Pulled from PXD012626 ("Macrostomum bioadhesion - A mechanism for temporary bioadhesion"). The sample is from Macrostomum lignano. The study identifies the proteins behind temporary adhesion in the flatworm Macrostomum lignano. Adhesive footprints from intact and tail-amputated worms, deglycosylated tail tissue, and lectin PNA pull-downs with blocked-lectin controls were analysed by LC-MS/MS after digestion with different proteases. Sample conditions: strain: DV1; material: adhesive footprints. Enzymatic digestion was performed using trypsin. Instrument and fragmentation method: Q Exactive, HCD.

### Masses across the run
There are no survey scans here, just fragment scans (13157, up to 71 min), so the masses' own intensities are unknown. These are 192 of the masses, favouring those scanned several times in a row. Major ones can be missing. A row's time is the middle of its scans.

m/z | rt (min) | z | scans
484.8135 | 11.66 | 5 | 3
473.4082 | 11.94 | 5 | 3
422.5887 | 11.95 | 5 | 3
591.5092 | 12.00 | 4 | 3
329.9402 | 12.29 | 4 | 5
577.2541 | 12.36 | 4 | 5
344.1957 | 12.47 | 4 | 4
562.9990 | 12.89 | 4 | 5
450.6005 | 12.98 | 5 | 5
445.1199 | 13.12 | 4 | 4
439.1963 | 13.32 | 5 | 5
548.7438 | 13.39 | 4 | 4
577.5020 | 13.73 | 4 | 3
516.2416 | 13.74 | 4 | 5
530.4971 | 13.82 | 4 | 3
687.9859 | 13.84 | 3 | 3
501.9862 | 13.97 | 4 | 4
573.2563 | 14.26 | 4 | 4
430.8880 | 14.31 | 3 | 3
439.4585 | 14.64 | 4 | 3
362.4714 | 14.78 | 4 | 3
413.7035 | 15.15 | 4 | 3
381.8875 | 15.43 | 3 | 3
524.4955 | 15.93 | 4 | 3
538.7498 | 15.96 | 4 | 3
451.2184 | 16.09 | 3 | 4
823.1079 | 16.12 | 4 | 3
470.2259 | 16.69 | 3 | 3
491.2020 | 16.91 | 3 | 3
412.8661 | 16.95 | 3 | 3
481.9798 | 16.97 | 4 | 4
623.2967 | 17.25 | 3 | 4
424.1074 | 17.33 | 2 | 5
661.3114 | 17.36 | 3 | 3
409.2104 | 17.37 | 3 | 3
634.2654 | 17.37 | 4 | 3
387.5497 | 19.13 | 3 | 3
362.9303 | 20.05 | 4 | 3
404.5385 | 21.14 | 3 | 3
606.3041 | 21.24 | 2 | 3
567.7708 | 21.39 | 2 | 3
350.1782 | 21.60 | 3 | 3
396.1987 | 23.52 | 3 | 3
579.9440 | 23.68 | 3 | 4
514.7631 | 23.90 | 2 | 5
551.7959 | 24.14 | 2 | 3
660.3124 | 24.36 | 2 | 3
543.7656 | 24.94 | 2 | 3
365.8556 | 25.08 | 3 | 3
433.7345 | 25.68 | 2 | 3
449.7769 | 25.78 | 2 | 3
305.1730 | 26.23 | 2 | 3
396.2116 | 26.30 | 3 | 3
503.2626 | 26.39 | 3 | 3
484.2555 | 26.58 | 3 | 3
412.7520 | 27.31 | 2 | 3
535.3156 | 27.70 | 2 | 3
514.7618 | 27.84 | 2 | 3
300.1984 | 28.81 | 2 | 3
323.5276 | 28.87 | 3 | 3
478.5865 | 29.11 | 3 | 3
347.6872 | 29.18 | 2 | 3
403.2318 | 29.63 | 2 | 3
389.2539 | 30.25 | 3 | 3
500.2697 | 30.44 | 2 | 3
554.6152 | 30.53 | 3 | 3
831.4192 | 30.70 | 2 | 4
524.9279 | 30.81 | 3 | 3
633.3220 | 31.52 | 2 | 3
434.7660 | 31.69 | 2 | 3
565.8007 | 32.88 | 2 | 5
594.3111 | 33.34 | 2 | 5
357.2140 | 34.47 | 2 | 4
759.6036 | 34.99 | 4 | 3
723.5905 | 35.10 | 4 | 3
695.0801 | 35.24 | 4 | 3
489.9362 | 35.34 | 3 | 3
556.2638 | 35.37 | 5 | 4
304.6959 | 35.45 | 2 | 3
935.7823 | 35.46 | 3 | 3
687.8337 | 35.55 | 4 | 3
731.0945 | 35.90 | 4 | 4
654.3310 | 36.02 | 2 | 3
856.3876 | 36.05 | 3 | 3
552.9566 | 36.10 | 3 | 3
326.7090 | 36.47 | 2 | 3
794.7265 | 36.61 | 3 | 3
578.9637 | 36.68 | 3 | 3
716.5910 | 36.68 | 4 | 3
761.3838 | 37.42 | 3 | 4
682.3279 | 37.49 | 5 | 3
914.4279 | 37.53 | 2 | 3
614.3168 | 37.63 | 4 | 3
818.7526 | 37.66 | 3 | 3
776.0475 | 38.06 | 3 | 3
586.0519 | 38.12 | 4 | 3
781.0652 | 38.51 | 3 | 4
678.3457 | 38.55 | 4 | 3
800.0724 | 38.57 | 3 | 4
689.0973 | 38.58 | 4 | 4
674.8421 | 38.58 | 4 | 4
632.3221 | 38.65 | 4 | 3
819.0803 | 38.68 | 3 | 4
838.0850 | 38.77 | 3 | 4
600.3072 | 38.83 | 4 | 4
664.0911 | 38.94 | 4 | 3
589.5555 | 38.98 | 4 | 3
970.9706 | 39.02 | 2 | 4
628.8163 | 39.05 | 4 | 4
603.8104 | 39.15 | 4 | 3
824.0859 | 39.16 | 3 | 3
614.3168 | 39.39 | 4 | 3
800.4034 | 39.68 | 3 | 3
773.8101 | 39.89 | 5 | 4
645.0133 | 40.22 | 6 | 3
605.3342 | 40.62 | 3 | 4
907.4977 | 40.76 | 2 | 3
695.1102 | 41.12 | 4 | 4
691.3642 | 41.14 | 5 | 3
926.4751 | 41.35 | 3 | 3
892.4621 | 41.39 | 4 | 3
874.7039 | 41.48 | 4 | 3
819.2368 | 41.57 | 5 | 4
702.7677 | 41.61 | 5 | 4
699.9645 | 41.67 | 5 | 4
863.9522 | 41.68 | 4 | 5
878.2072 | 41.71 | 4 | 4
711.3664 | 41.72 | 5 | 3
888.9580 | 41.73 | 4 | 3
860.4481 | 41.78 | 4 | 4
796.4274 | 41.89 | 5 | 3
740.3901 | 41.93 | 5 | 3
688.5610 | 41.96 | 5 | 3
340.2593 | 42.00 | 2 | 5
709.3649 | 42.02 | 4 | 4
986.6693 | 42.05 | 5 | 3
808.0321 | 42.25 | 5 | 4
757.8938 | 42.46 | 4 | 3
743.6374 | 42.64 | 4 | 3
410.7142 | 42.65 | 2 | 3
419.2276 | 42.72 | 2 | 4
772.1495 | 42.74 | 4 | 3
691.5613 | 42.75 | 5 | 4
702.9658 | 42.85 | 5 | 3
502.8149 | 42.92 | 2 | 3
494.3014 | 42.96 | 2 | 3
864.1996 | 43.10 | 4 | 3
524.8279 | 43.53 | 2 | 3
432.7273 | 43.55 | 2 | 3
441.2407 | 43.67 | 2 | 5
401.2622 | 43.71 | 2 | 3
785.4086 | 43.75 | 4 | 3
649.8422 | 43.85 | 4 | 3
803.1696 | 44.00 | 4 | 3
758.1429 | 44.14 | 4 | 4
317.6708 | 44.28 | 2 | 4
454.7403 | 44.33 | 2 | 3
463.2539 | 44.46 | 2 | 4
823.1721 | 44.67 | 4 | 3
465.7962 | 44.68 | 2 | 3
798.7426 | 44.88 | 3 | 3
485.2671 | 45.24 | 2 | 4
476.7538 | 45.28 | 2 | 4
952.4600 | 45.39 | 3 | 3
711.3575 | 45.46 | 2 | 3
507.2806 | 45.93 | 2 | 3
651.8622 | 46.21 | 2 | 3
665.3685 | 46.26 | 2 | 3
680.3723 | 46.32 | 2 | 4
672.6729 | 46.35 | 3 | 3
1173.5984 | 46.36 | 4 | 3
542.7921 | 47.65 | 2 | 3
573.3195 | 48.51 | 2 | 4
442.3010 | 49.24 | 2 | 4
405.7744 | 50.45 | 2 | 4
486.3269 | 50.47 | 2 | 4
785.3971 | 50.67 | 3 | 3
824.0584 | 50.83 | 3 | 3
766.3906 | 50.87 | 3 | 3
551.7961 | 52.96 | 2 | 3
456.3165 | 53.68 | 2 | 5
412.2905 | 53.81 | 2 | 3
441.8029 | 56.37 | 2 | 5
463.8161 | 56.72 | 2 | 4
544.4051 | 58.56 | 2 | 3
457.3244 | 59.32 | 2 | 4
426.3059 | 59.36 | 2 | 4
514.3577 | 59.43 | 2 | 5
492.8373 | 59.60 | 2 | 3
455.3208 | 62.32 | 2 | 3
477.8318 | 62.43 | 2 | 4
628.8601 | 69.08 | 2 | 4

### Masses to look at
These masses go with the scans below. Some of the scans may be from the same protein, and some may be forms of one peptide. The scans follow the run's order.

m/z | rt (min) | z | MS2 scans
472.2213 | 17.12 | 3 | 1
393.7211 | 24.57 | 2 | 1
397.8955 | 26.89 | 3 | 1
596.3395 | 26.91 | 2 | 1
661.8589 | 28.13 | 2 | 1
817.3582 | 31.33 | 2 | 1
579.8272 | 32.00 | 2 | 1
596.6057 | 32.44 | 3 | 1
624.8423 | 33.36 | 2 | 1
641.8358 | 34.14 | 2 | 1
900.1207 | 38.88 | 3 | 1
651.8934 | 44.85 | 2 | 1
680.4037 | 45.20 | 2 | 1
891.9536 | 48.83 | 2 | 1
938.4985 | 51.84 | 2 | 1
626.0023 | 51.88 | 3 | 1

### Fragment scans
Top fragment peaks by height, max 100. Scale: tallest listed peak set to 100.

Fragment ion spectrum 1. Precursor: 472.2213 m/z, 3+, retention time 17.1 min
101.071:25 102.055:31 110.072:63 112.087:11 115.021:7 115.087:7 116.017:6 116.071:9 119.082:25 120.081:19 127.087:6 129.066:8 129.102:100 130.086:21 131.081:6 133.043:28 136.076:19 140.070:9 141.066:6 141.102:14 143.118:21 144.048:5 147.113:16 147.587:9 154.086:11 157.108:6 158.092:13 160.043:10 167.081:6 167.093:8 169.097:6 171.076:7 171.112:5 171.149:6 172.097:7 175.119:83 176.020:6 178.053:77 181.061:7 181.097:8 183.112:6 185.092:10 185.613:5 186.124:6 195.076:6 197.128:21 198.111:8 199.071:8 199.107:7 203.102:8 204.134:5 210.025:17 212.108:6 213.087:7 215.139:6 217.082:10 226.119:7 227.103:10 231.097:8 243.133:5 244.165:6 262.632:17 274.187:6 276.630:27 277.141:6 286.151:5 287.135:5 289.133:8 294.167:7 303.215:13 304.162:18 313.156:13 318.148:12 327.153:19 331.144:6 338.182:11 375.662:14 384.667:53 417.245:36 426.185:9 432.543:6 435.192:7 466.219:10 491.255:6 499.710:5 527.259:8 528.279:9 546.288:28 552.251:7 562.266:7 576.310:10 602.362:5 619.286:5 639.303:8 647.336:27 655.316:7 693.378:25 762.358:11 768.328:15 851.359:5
Suggested sequence: HREETDTELER - 99%
Source protein: Rootletin (A0A1I8FWZ5)
Interpreted peaks: Imm-E = 102.06, Imm-H = 110.07, Imm-R-NH3 = 112.09, b2(2+) = 147.59, y1-H2O = 157.11, y1-NH3 = 158.09, y1 = 175.12, b3-H2O(2+) = 203.10, b3(2+) = 212.11, b4(2+) = 276.63, b2-NH3 = 277.14, y2-H2O = 286.15, y2-NH3 = 287.14, b2 = 294.17, y2 = 304.16, b5-H2O(2+) = 318.15, b5(2+) = 327.15, b6-H2O(2+) = 375.66, b6(2+) = 384.67, y3 = 417.25, b7-H2O(2+) = 426.19, b7(2+) = 435.19, parent-H2O(3+) = 466.22, b8(2+) = 499.71, y4-H2O = 528.28, y4 = 546.29, b4 = 552.25, y10(2+) = 639.30, y5 = 647.34, y6 = 762.36, b6 = 768.33, b7-H2O = 851.36

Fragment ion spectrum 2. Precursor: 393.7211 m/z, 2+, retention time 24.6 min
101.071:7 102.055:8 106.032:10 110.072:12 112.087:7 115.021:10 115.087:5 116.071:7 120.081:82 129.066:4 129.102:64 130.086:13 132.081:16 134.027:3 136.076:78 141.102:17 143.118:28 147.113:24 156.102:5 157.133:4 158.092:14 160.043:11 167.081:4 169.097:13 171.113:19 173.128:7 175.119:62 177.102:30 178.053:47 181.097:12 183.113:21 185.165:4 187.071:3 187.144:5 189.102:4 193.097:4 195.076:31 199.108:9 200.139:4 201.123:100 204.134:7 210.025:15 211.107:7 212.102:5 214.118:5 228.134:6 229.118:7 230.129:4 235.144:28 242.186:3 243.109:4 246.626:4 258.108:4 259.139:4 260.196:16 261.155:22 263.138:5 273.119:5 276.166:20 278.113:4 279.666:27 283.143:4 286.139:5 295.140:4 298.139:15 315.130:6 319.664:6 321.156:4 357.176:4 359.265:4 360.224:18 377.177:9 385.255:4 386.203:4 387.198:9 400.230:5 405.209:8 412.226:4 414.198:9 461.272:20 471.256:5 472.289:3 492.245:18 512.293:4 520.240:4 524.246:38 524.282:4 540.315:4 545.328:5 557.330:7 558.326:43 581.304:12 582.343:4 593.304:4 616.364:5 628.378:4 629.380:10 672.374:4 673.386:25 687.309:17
Suggested sequence: DLPTVGGK - 90%
Source protein: WSC domain-containing protein (BOX15_Mlig000253g7, A0A267FNB3)
Interpreted peaks: y1-H2O = 129.10, y1-NH3 = 130.09, y1 = 147.11, a2 = 201.12, y2 = 204.13, b2-H2O = 211.11, int VGG = 214.12, b2 = 229.12, y3 = 261.16, y6(2+) = 279.67, y4 = 360.22, y5 = 461.27, y6-H2O = 540.32, y6 = 558.33

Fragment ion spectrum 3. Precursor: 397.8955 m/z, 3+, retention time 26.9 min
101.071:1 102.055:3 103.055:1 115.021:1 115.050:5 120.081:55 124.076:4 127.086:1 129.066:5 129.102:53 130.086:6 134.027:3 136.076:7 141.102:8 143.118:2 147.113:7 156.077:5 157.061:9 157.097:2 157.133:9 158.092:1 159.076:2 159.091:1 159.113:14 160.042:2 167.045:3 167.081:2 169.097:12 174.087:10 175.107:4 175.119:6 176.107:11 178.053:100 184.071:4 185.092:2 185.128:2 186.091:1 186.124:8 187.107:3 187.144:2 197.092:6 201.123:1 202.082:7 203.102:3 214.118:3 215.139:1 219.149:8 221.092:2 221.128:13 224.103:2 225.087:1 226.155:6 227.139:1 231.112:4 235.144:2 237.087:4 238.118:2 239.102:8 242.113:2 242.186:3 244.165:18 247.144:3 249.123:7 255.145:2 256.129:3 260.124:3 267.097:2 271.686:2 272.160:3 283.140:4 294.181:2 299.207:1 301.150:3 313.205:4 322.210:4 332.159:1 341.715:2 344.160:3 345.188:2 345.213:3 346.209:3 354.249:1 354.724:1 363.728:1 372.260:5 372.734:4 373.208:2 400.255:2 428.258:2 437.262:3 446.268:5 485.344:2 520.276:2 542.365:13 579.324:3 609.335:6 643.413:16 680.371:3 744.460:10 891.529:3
Suggested sequence: NSVFTTGLKPK - 99%
Source protein: WSC domain-containing protein (BOX15_Mlig000253g7, A0A267FNB3)
Interpreted peaks: Imm-F = 120.08, y1-H2O = 129.10, y1-NH3 = 130.09, y1 = 147.11, a2 = 174.09, b2-H2O = 184.07, b2 = 202.08, y2-H2O = 226.16, y2-NH3 = 227.14, int TTG-H2O = 242.11, y2 = 244.17, int TTG = 260.12, y5(2+) = 271.69, int TGL = 272.16, b3-H2O = 283.14, int GLK = 299.21, b3 = 301.15, y6-H2O(2+) = 313.21, y6(2+) = 322.21, y3-H2O = 354.25, y7-H2O(2+) = 363.73, y3 = 372.26, y7(2+) = 372.73, int TTGL = 373.21, int TGLK = 400.26, y8-H2O(2+) = 437.26, y8(2+) = 446.27, y4 = 485.34, y5 = 542.37, y6 = 643.41, y7 = 744.46, y8 = 891.53

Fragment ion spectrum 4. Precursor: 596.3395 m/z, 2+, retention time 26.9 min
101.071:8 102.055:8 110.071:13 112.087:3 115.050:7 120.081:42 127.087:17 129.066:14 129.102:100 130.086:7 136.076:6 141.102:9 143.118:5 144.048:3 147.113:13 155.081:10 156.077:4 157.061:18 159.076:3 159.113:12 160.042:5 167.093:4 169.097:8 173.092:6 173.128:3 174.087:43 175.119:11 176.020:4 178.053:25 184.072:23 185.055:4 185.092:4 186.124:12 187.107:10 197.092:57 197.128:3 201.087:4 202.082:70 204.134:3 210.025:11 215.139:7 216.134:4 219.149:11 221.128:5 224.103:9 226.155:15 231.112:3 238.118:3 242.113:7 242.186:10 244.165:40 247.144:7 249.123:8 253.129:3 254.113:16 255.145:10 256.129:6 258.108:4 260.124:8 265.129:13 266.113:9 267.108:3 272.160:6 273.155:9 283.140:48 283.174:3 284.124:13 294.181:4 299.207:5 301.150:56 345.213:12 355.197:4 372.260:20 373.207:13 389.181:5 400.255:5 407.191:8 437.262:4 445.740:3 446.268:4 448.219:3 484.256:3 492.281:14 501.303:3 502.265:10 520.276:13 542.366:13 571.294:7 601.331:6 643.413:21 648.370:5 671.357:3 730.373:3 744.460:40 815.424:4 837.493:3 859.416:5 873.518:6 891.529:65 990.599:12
The same neutral mass as scan 3, at another charge and at about the same time. The peaks in common include scan 3's y1, y2, y3, y5, y6, y7, y8 and y8(2+).
Suggested sequence: NSVFTTGLKPK - 99%
Source protein: WSC domain-containing protein (BOX15_Mlig000253g7, A0A267FNB3)
Interpreted peaks: Imm-F = 120.08, y1-H2O = 129.10, y1-NH3 = 130.09, y1 = 147.11, int TG = 159.08, int SV-CO = 159.11, int SV-H2O = 169.10, a2 = 174.09, b2-H2O = 184.07, b2-NH3 = 185.06, int SV = 187.11, b2 = 202.08, int VF-CO = 219.15, int FT-CO = 221.13, y2-H2O = 226.16, int FT-H2O = 231.11, int TTG-H2O = 242.11, int LK = 242.19, y2 = 244.17, int VF = 247.14, int FT = 249.12, int TTG = 260.12, int TGL = 272.16, a3 = 273.16, b3-H2O = 283.14, b3-NH3 = 284.12, int GLK = 299.21, b3 = 301.15, y3 = 372.26, int TTGL = 373.21, int TGLK = 400.26, int FTTG = 407.19, y8-H2O(2+) = 437.26, y8(2+) = 446.27, b4 = 448.22, y5 = 542.37, y6 = 643.41, y7 = 744.46, y8-H2O = 873.52, y8 = 891.53, y9 = 990.60

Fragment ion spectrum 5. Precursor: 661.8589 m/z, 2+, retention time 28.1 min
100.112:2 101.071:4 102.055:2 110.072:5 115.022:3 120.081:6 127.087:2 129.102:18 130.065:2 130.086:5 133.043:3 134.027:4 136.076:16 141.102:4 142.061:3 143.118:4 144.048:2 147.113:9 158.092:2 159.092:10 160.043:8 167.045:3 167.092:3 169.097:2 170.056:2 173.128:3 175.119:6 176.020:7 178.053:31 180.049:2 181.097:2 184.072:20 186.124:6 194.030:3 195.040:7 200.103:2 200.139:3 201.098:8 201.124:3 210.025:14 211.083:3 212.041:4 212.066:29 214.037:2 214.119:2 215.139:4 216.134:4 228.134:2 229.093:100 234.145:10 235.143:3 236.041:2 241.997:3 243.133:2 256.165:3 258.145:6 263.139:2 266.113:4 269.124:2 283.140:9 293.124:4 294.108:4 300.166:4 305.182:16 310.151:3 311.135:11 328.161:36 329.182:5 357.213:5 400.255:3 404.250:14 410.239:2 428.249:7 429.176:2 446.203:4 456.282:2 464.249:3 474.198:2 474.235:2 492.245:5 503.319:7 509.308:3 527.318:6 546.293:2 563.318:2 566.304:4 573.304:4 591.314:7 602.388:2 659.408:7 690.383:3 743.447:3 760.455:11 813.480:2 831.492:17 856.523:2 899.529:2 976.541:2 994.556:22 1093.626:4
Suggested sequence: NNVYATGVVVASK with an M+1 precursor - 99%
Source protein: WSC domain-containing protein (BOX15_Mlig000253g7, A0A267FNB3)
Interpreted peaks: y1-H2O = 129.10, y1-NH3 = 130.09, Imm-Y = 136.08, y1 = 147.11, int NV-CO = 186.12, a2 = 201.10, b2-H2O = 211.08, b2-NH3 = 212.07, int NV = 214.12, y2-H2O = 216.13, b2 = 229.09, y2 = 234.15, int VY-CO = 235.14, int GVV = 256.17, int TGV = 258.15, int VY = 263.14, a3 = 300.17, y3 = 305.18, b3-H2O = 310.15, b3-NH3 = 311.14, b3 = 328.16, int ATGV = 329.18, int TGVV = 357.21, y4 = 404.25, b4-NH3 = 474.20, y5 = 503.32, y6 = 602.39, y7 = 659.41, y8 = 760.46, y9-H2O = 813.48, y9 = 831.49, y10-H2O = 976.54, y10 = 994.56, y11 = 1093.63

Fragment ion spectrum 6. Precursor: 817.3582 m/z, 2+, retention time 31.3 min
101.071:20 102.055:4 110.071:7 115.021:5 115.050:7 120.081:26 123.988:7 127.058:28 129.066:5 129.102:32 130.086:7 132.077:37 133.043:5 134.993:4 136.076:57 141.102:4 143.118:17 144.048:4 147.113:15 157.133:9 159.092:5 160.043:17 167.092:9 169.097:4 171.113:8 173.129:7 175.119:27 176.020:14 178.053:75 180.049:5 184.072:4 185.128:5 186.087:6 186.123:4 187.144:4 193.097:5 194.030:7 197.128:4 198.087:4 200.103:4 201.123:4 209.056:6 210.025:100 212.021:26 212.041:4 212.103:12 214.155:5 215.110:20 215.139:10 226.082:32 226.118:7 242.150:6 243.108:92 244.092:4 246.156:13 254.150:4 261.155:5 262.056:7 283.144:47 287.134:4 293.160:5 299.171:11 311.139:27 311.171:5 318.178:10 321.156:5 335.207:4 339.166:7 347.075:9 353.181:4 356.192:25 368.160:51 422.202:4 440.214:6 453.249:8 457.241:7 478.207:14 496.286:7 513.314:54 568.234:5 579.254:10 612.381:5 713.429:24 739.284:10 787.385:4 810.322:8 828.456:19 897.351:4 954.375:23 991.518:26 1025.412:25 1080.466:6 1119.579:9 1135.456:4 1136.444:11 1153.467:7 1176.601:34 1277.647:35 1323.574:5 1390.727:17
Suggested sequence: YFGLQAGSAC(+57.02)TC(+57.02)GNK - 99%
Source protein: WSC domain-containing protein (BOX15_Mlig000253g7, A0A267FNB3)
Interpreted peaks: Imm-Q = 101.07, Imm-F = 120.08, y1-H2O = 129.10, y1-NH3 = 130.09, Imm-C(cam) = 133.04, Imm-Y = 136.08, y1 = 147.11, y2 = 261.16, a2 = 283.14, int AGSA = 287.13, int GLQ = 299.17, b2 = 311.14, y3 = 318.18, b3 = 368.16, y4 = 478.21, y11-H2O(2+) = 568.23, y5 = 579.25, y6 = 739.28, y7 = 810.32, y8 = 897.35, y9 = 954.38, y10 = 1025.41, y11-H2O = 1135.46, y11-NH3 = 1136.44, y11 = 1153.47, y13 = 1323.57

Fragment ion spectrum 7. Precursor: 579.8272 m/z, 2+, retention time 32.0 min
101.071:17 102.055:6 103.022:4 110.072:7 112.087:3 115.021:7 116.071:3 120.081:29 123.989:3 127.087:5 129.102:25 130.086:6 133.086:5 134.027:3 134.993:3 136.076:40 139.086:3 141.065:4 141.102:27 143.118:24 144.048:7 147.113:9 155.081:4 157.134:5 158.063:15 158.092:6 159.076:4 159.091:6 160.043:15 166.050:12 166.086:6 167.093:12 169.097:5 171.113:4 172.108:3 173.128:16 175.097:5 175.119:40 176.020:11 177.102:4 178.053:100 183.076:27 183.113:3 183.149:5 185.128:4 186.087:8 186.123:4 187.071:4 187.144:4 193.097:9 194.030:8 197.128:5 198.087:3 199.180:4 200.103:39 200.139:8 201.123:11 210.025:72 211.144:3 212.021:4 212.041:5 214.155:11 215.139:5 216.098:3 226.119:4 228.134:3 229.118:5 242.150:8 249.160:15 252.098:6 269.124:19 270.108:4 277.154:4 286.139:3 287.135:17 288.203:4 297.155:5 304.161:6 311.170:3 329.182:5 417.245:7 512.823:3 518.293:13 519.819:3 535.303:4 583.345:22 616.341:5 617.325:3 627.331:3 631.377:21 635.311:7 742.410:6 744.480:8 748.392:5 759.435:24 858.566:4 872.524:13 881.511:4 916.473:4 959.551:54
Suggested sequence: AQSLQLTIER - 99%
Source protein: Rootletin (A0A1I8FWZ5)
Interpreted peaks: Imm-Q = 101.07, Imm-E = 102.06, Imm-R-NH3 = 112.09, y1-NH3 = 158.09, a2 = 172.11, y1 = 175.12, b2-NH3 = 183.08, b2 = 200.10, b3-H2O = 269.12, b3-NH3 = 270.11, b3 = 287.14, y2 = 304.16, int QSL-H2O = 311.17, int QSL = 329.18, y3 = 417.25, y4 = 518.29, y9-H2O(2+) = 535.30, y5 = 631.38, b7 = 742.41, y6 = 759.44, y7 = 872.52, y8 = 959.55

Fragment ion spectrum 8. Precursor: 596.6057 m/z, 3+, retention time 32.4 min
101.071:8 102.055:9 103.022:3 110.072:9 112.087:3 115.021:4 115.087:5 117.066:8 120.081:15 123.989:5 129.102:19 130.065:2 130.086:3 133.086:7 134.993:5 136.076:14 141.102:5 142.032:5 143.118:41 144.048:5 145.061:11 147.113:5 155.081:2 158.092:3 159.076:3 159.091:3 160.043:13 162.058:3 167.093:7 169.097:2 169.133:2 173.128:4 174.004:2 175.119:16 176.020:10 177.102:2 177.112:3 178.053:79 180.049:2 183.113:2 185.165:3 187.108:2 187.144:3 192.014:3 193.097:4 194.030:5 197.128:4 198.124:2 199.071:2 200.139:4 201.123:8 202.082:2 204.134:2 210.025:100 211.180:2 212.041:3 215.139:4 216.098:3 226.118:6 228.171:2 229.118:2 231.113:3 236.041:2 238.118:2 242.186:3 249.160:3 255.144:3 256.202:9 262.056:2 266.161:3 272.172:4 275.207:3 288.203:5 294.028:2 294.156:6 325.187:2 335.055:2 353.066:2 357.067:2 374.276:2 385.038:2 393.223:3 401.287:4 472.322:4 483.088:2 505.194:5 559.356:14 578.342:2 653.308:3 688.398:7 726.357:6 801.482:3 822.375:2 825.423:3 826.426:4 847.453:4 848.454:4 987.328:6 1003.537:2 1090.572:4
Suggested sequence: SGGDEDHSSDLESALIR - 99%
Source protein: Rootletin (A0A1I8FWZ5)
Interpreted peaks: Imm-E = 102.06, Imm-H = 110.07, Imm-R-NH3 = 112.09, a2 = 117.07, b2 = 145.06, y1-NH3 = 158.09, y1 = 175.12, b3 = 202.08, y2 = 288.20, y3 = 401.29, y4 = 472.32, y5 = 559.36, y6 = 688.40, y7 = 801.48, y15(2+) = 822.38, b10 = 987.33, y9 = 1003.54, y10 = 1090.57

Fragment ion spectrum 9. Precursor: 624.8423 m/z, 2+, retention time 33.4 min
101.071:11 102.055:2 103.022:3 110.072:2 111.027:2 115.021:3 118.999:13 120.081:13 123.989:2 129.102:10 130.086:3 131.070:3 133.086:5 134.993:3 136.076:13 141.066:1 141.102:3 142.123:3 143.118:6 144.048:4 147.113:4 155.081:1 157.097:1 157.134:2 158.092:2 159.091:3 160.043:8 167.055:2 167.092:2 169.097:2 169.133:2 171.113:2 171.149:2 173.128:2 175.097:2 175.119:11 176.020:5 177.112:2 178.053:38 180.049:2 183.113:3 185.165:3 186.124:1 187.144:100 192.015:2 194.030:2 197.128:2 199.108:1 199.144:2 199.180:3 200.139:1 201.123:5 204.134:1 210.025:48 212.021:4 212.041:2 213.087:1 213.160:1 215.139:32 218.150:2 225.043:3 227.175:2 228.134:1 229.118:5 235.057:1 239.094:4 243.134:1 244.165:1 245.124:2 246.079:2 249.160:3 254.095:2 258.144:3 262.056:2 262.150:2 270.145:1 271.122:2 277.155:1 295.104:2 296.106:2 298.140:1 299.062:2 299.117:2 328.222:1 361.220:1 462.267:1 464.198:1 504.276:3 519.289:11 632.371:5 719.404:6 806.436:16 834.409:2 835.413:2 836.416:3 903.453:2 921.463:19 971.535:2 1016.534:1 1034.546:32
Suggested sequence: TILDSSLGTVSR - 99%
Source protein: Rootletin (A0A1I8FWZ5)
Interpreted peaks: int LG-CO = 143.12, y1-NH3 = 158.09, int LG = 171.11, int SL-CO = 173.13, y1 = 175.12, int SL-H2O = 183.11, a2 = 187.14, b2-H2O = 197.13, int IL-CO = 199.18, int SL = 201.12, b2 = 215.14, int IL = 227.18, int LD = 229.12, y2-NH3 = 245.12, int SLG = 258.14, y2 = 262.15, b3 = 328.22, y3 = 361.22, y4 = 462.27, y5 = 519.29, y6 = 632.37, y7 = 719.40, y8 = 806.44, y9-H2O = 903.45, y9 = 921.46, y10-H2O = 1016.53, y10 = 1034.55

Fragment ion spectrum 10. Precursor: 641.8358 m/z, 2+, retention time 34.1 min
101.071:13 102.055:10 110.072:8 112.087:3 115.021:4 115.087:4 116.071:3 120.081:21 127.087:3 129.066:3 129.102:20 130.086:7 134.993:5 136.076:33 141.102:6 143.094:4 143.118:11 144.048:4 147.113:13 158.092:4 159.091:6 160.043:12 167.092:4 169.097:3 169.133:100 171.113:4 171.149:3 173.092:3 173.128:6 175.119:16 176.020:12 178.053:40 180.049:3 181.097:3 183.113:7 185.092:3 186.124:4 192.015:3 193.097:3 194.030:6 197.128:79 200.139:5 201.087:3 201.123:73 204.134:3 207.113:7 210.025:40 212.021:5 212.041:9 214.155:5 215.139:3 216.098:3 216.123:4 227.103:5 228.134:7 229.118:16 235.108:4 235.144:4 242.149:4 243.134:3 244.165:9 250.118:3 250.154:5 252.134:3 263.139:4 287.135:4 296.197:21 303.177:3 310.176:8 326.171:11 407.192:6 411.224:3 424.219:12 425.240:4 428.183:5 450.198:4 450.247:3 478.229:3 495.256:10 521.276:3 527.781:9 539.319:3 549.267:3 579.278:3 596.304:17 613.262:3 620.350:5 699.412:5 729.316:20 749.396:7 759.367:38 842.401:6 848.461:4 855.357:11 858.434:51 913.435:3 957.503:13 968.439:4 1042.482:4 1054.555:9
Suggested sequence: DLPVVYTANYK - 99%
Source protein: WSC domain-containing protein (BOX15_Mlig000253g7, A0A267FNB3)
Interpreted peaks: y1-H2O = 129.10, y1-NH3 = 130.09, Imm-Y = 136.08, y1 = 147.11, a2 = 201.12, b2 = 229.12, int TAN = 287.14, int PVV = 296.20, y2 = 310.18, b3 = 326.17, y3-NH3 = 407.19, y3 = 424.22, b4 = 425.24, int YTAN = 450.20, y4-NH3 = 478.23, y4 = 495.26, y9(2+) = 527.78, y5-NH3 = 579.28, y5 = 596.30, y6 = 759.37, y7 = 858.43, y8 = 957.50, y9 = 1054.56

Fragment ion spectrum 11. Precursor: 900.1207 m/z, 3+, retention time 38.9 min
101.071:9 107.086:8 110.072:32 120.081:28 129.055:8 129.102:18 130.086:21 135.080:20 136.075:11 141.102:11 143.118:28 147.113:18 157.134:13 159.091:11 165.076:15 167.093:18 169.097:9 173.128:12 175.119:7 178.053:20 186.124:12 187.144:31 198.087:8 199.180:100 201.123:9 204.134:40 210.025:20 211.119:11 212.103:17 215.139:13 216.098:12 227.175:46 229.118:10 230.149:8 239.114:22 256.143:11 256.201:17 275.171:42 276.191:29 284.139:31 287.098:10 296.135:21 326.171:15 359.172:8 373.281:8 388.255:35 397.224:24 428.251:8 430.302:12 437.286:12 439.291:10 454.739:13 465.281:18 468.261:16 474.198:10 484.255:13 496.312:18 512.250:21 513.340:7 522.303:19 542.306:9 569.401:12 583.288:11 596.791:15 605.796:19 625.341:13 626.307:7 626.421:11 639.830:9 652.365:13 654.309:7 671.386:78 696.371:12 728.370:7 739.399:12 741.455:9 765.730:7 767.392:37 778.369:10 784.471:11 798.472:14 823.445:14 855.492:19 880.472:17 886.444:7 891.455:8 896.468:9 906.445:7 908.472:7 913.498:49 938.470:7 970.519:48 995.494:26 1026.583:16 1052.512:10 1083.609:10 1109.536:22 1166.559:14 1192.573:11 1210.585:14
Suggested sequence: no reliable match

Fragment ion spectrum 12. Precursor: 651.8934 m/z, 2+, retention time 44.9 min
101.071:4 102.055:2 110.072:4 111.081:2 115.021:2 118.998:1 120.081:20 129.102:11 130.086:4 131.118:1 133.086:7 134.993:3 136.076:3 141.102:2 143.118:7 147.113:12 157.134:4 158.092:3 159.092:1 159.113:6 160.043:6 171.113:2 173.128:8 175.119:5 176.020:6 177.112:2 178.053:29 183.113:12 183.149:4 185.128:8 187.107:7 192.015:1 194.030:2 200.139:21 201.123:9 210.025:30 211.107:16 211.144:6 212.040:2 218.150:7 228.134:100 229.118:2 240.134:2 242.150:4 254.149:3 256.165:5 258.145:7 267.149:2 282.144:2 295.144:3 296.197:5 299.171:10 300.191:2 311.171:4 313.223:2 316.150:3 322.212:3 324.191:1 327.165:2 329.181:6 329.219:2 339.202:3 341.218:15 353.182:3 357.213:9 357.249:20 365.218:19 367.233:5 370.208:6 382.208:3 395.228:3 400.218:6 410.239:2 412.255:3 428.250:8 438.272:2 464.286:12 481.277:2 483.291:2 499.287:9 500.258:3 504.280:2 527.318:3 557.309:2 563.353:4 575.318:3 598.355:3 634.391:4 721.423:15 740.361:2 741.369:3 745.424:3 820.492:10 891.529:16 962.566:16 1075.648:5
Suggested sequence: LNIAAVSAVVFAK - 99%
Source protein: Propionyl-CoA carboxylase alpha chain, mitochondrial (A0A1I8GL11)
Interpreted peaks: Imm-F = 120.08, y1-H2O = 129.10, y1-NH3 = 130.09, int AV-CO = 143.12, y1 = 147.11, int IA-CO = 157.13, int VS-CO = 159.11, int AV = 171.11, int IA = 185.13, int VS = 187.11, a2 = 200.14, y2-NH3 = 201.12, b2-NH3 = 211.11, y2 = 218.15, b2 = 228.13, int AVS-H2O = 240.13, int AAV = 242.15, int IAA = 256.17, int AVS = 258.15, int NIA = 299.17, a3 = 313.22, b3-NH3 = 324.19, int AAVS = 329.18, b3 = 341.22, int VSAV = 357.21, y3 = 365.22, int NIAA = 370.21, b4-NH3 = 395.23, b4 = 412.26, y4 = 464.29, b5 = 483.29, y5 = 563.35, y6 = 634.39, y7 = 721.42, y8 = 820.49, y9 = 891.53, y10 = 962.57, y11 = 1075.65

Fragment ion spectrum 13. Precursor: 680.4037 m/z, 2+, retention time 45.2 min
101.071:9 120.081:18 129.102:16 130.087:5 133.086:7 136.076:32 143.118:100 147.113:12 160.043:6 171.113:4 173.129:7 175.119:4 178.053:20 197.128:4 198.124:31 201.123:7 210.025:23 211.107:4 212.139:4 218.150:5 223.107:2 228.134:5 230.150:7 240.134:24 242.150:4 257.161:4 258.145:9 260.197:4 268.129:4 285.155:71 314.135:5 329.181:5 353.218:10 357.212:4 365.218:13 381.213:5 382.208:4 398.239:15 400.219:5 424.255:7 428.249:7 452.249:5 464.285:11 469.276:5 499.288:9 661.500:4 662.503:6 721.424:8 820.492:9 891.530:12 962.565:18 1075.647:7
Compared with scan 12, this peptide measures about 57.02 Da heavier. Recurring here: that scan's y2, y3, y4, y7, y8, y9, y10 and y11. Moved by the same mass: scan 12's b2 to 285.16, b3 to 398.24, b4 to 469.28.
Suggested sequence: (+57.02)-LNIAAVSAVVFAK - 75%
Source protein: Propionyl-CoA carboxylase alpha chain, mitochondrial (A0A1I8GL11), if the peptide is right
Interpreted peaks: Imm-F = 120.08, y1-H2O = 129.10, y1-NH3 = 130.09, a1 = 143.12, y1 = 147.11, b1 = 171.11, y2-NH3 = 201.12, y2 = 218.15, int NI = 228.13, int AVS-H2O = 240.13, int AAV = 242.15, a2 = 257.16, int AVS = 258.15, b2-NH3 = 268.13, b2 = 285.16, int AAVS = 329.18, int VSAV = 357.21, y3 = 365.22, b3-NH3 = 381.21, b3 = 398.24, b4-NH3 = 452.25, y4 = 464.29, b4 = 469.28, y7 = 721.42, y8 = 820.49, y9 = 891.53, y10 = 962.57, y11 = 1075.65

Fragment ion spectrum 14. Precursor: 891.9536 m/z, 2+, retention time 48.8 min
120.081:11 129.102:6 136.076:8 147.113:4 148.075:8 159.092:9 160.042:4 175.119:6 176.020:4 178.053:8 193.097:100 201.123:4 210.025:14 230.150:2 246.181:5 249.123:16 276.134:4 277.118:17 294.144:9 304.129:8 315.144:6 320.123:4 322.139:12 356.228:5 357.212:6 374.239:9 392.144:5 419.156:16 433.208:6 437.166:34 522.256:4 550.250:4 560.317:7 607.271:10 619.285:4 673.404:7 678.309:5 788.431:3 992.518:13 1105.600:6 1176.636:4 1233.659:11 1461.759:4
Suggested sequence: (+57.02)-YTDIGAIGFDLWQVK - 70%
Source protein: Calreticulin (BOX15_Mlig004264g3, A0A267FN87), if the peptide is right
Interpreted peaks: Imm-F = 120.08, y1-H2O = 129.10, Imm-Y = 136.08, y1 = 147.11, Imm-W = 159.09, a1 = 193.10, y2 = 246.18, a2 = 294.14, b2-H2O = 304.13, int WQ = 315.14, int GFD = 320.12, b2 = 322.14, y3-H2O = 356.23, y3-NH3 = 357.21, y3 = 374.24, b3-H2O = 419.16, int IGFD = 433.21, b3 = 437.17, a4 = 522.26, b4 = 550.25, y4 = 560.32, b5 = 607.27, y5 = 673.40, b6 = 678.31, y6 = 788.43, y8 = 992.52, y9 = 1105.60, y10 = 1176.64, y11 = 1233.66, y13 = 1461.76

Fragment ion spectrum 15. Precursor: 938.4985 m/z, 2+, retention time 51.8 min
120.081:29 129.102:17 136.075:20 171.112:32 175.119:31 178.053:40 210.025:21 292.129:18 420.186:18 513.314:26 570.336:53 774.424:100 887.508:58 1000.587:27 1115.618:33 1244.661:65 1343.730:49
Suggested sequence: IGASGFVEDLLGFGPVAAR - 99%
Source protein: Cilia- and flagella-associated protein 251 (BOX15_Mlig030593g2, A0A267DJZ0)
Interpreted peaks: Imm-F = 120.08, b2 = 171.11, y1 = 175.12, int SGF = 292.13, y5 = 513.31, y6 = 570.34, y8 = 774.42, y9 = 887.51, y10 = 1000.59, y11 = 1115.62, y12 = 1244.66, y13 = 1343.73

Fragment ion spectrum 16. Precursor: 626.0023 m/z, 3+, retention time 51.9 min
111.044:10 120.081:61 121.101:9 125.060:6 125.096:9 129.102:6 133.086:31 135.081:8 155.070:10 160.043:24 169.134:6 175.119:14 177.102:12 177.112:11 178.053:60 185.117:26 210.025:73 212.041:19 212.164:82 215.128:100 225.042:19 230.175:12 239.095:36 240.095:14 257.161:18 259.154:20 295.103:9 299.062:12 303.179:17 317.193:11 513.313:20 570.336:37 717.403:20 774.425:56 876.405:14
The same neutral mass as scan 15, in a different charge state and at about the same time. Recurring here: that scan's y1, y5, y6 and y8.
Suggested sequence: IGASGFVEDLLGFGPVAAR - 90%
Source protein: Cilia- and flagella-associated protein 251 (BOX15_Mlig030593g2, A0A267DJZ0)
Interpreted peaks: Imm-F = 120.08, y1 = 175.12, y5(2+) = 257.16, y3 = 317.19, y5 = 513.31, y6 = 570.34, y7 = 717.40, y8 = 774.43, b9 = 876.41

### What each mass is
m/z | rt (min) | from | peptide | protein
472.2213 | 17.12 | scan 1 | HREETDTELER | Rootletin (A0A1I8FWZ5)
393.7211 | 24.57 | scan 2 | DLPTVGGK | WSC domain-containing protein (A0A267FNB3)
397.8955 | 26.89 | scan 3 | NSVFTTGLKPK | WSC domain-containing protein (A0A267FNB3)
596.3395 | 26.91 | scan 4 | NSVFTTGLKPK | WSC domain-containing protein (A0A267FNB3)
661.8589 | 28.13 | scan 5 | NNVYATGVVVASK with an M+1 precursor | WSC domain-containing protein (A0A267FNB3)
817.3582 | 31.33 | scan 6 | YFGLQAGSAC(+57.02)TC(+57.02)GNK | WSC domain-containing protein (A0A267FNB3)
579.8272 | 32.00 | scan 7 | AQSLQLTIER | Rootletin (A0A1I8FWZ5)
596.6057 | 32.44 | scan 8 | SGGDEDHSSDLESALIR | Rootletin (A0A1I8FWZ5)
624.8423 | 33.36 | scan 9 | TILDSSLGTVSR | Rootletin (A0A1I8FWZ5)
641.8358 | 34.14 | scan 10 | DLPVVYTANYK | WSC domain-containing protein (A0A267FNB3)
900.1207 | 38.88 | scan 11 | unknown | -
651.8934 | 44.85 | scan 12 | LNIAAVSAVVFAK | Propionyl-CoA carboxylase alpha chain, mitochondrial (A0A1I8GL11)
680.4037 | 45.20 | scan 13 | (+57.02)-LNIAAVSAVVFAK (uncertain) | Propionyl-CoA carboxylase alpha chain, mitochondrial (A0A1I8GL11), if the peptide is right
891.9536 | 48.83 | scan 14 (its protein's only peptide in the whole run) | (+57.02)-YTDIGAIGFDLWQVK (uncertain) | Calreticulin (A0A267FN87), if the peptide is right (rests on one peptide)
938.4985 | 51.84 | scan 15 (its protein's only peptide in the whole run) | IGASGFVEDLLGFGPVAAR | Cilia- and flagella-associated protein 251 (A0A267DJZ0) (rests on one peptide)
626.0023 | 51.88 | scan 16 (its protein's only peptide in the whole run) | IGASGFVEDLLGFGPVAAR | Cilia- and flagella-associated protein 251 (A0A267DJZ0) (rests on one peptide)

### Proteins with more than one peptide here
- Scans 1, 7, 8 and 9: 4 peptides of Rootletin (A0A1I8FWZ5). These scans cover residues 219-235, 1712-1721, 1961-1971 and 2035-2046 of its 2178 residues.
- Scans 2, 3, 4, 5, 6 and 10: 5 peptides of WSC domain-containing protein (BOX15_Mlig000253g7, A0A267FNB3). These scans cover residues 7-17, 79-89, 109-116, 233-247 and 377-389 of its 1315 residues.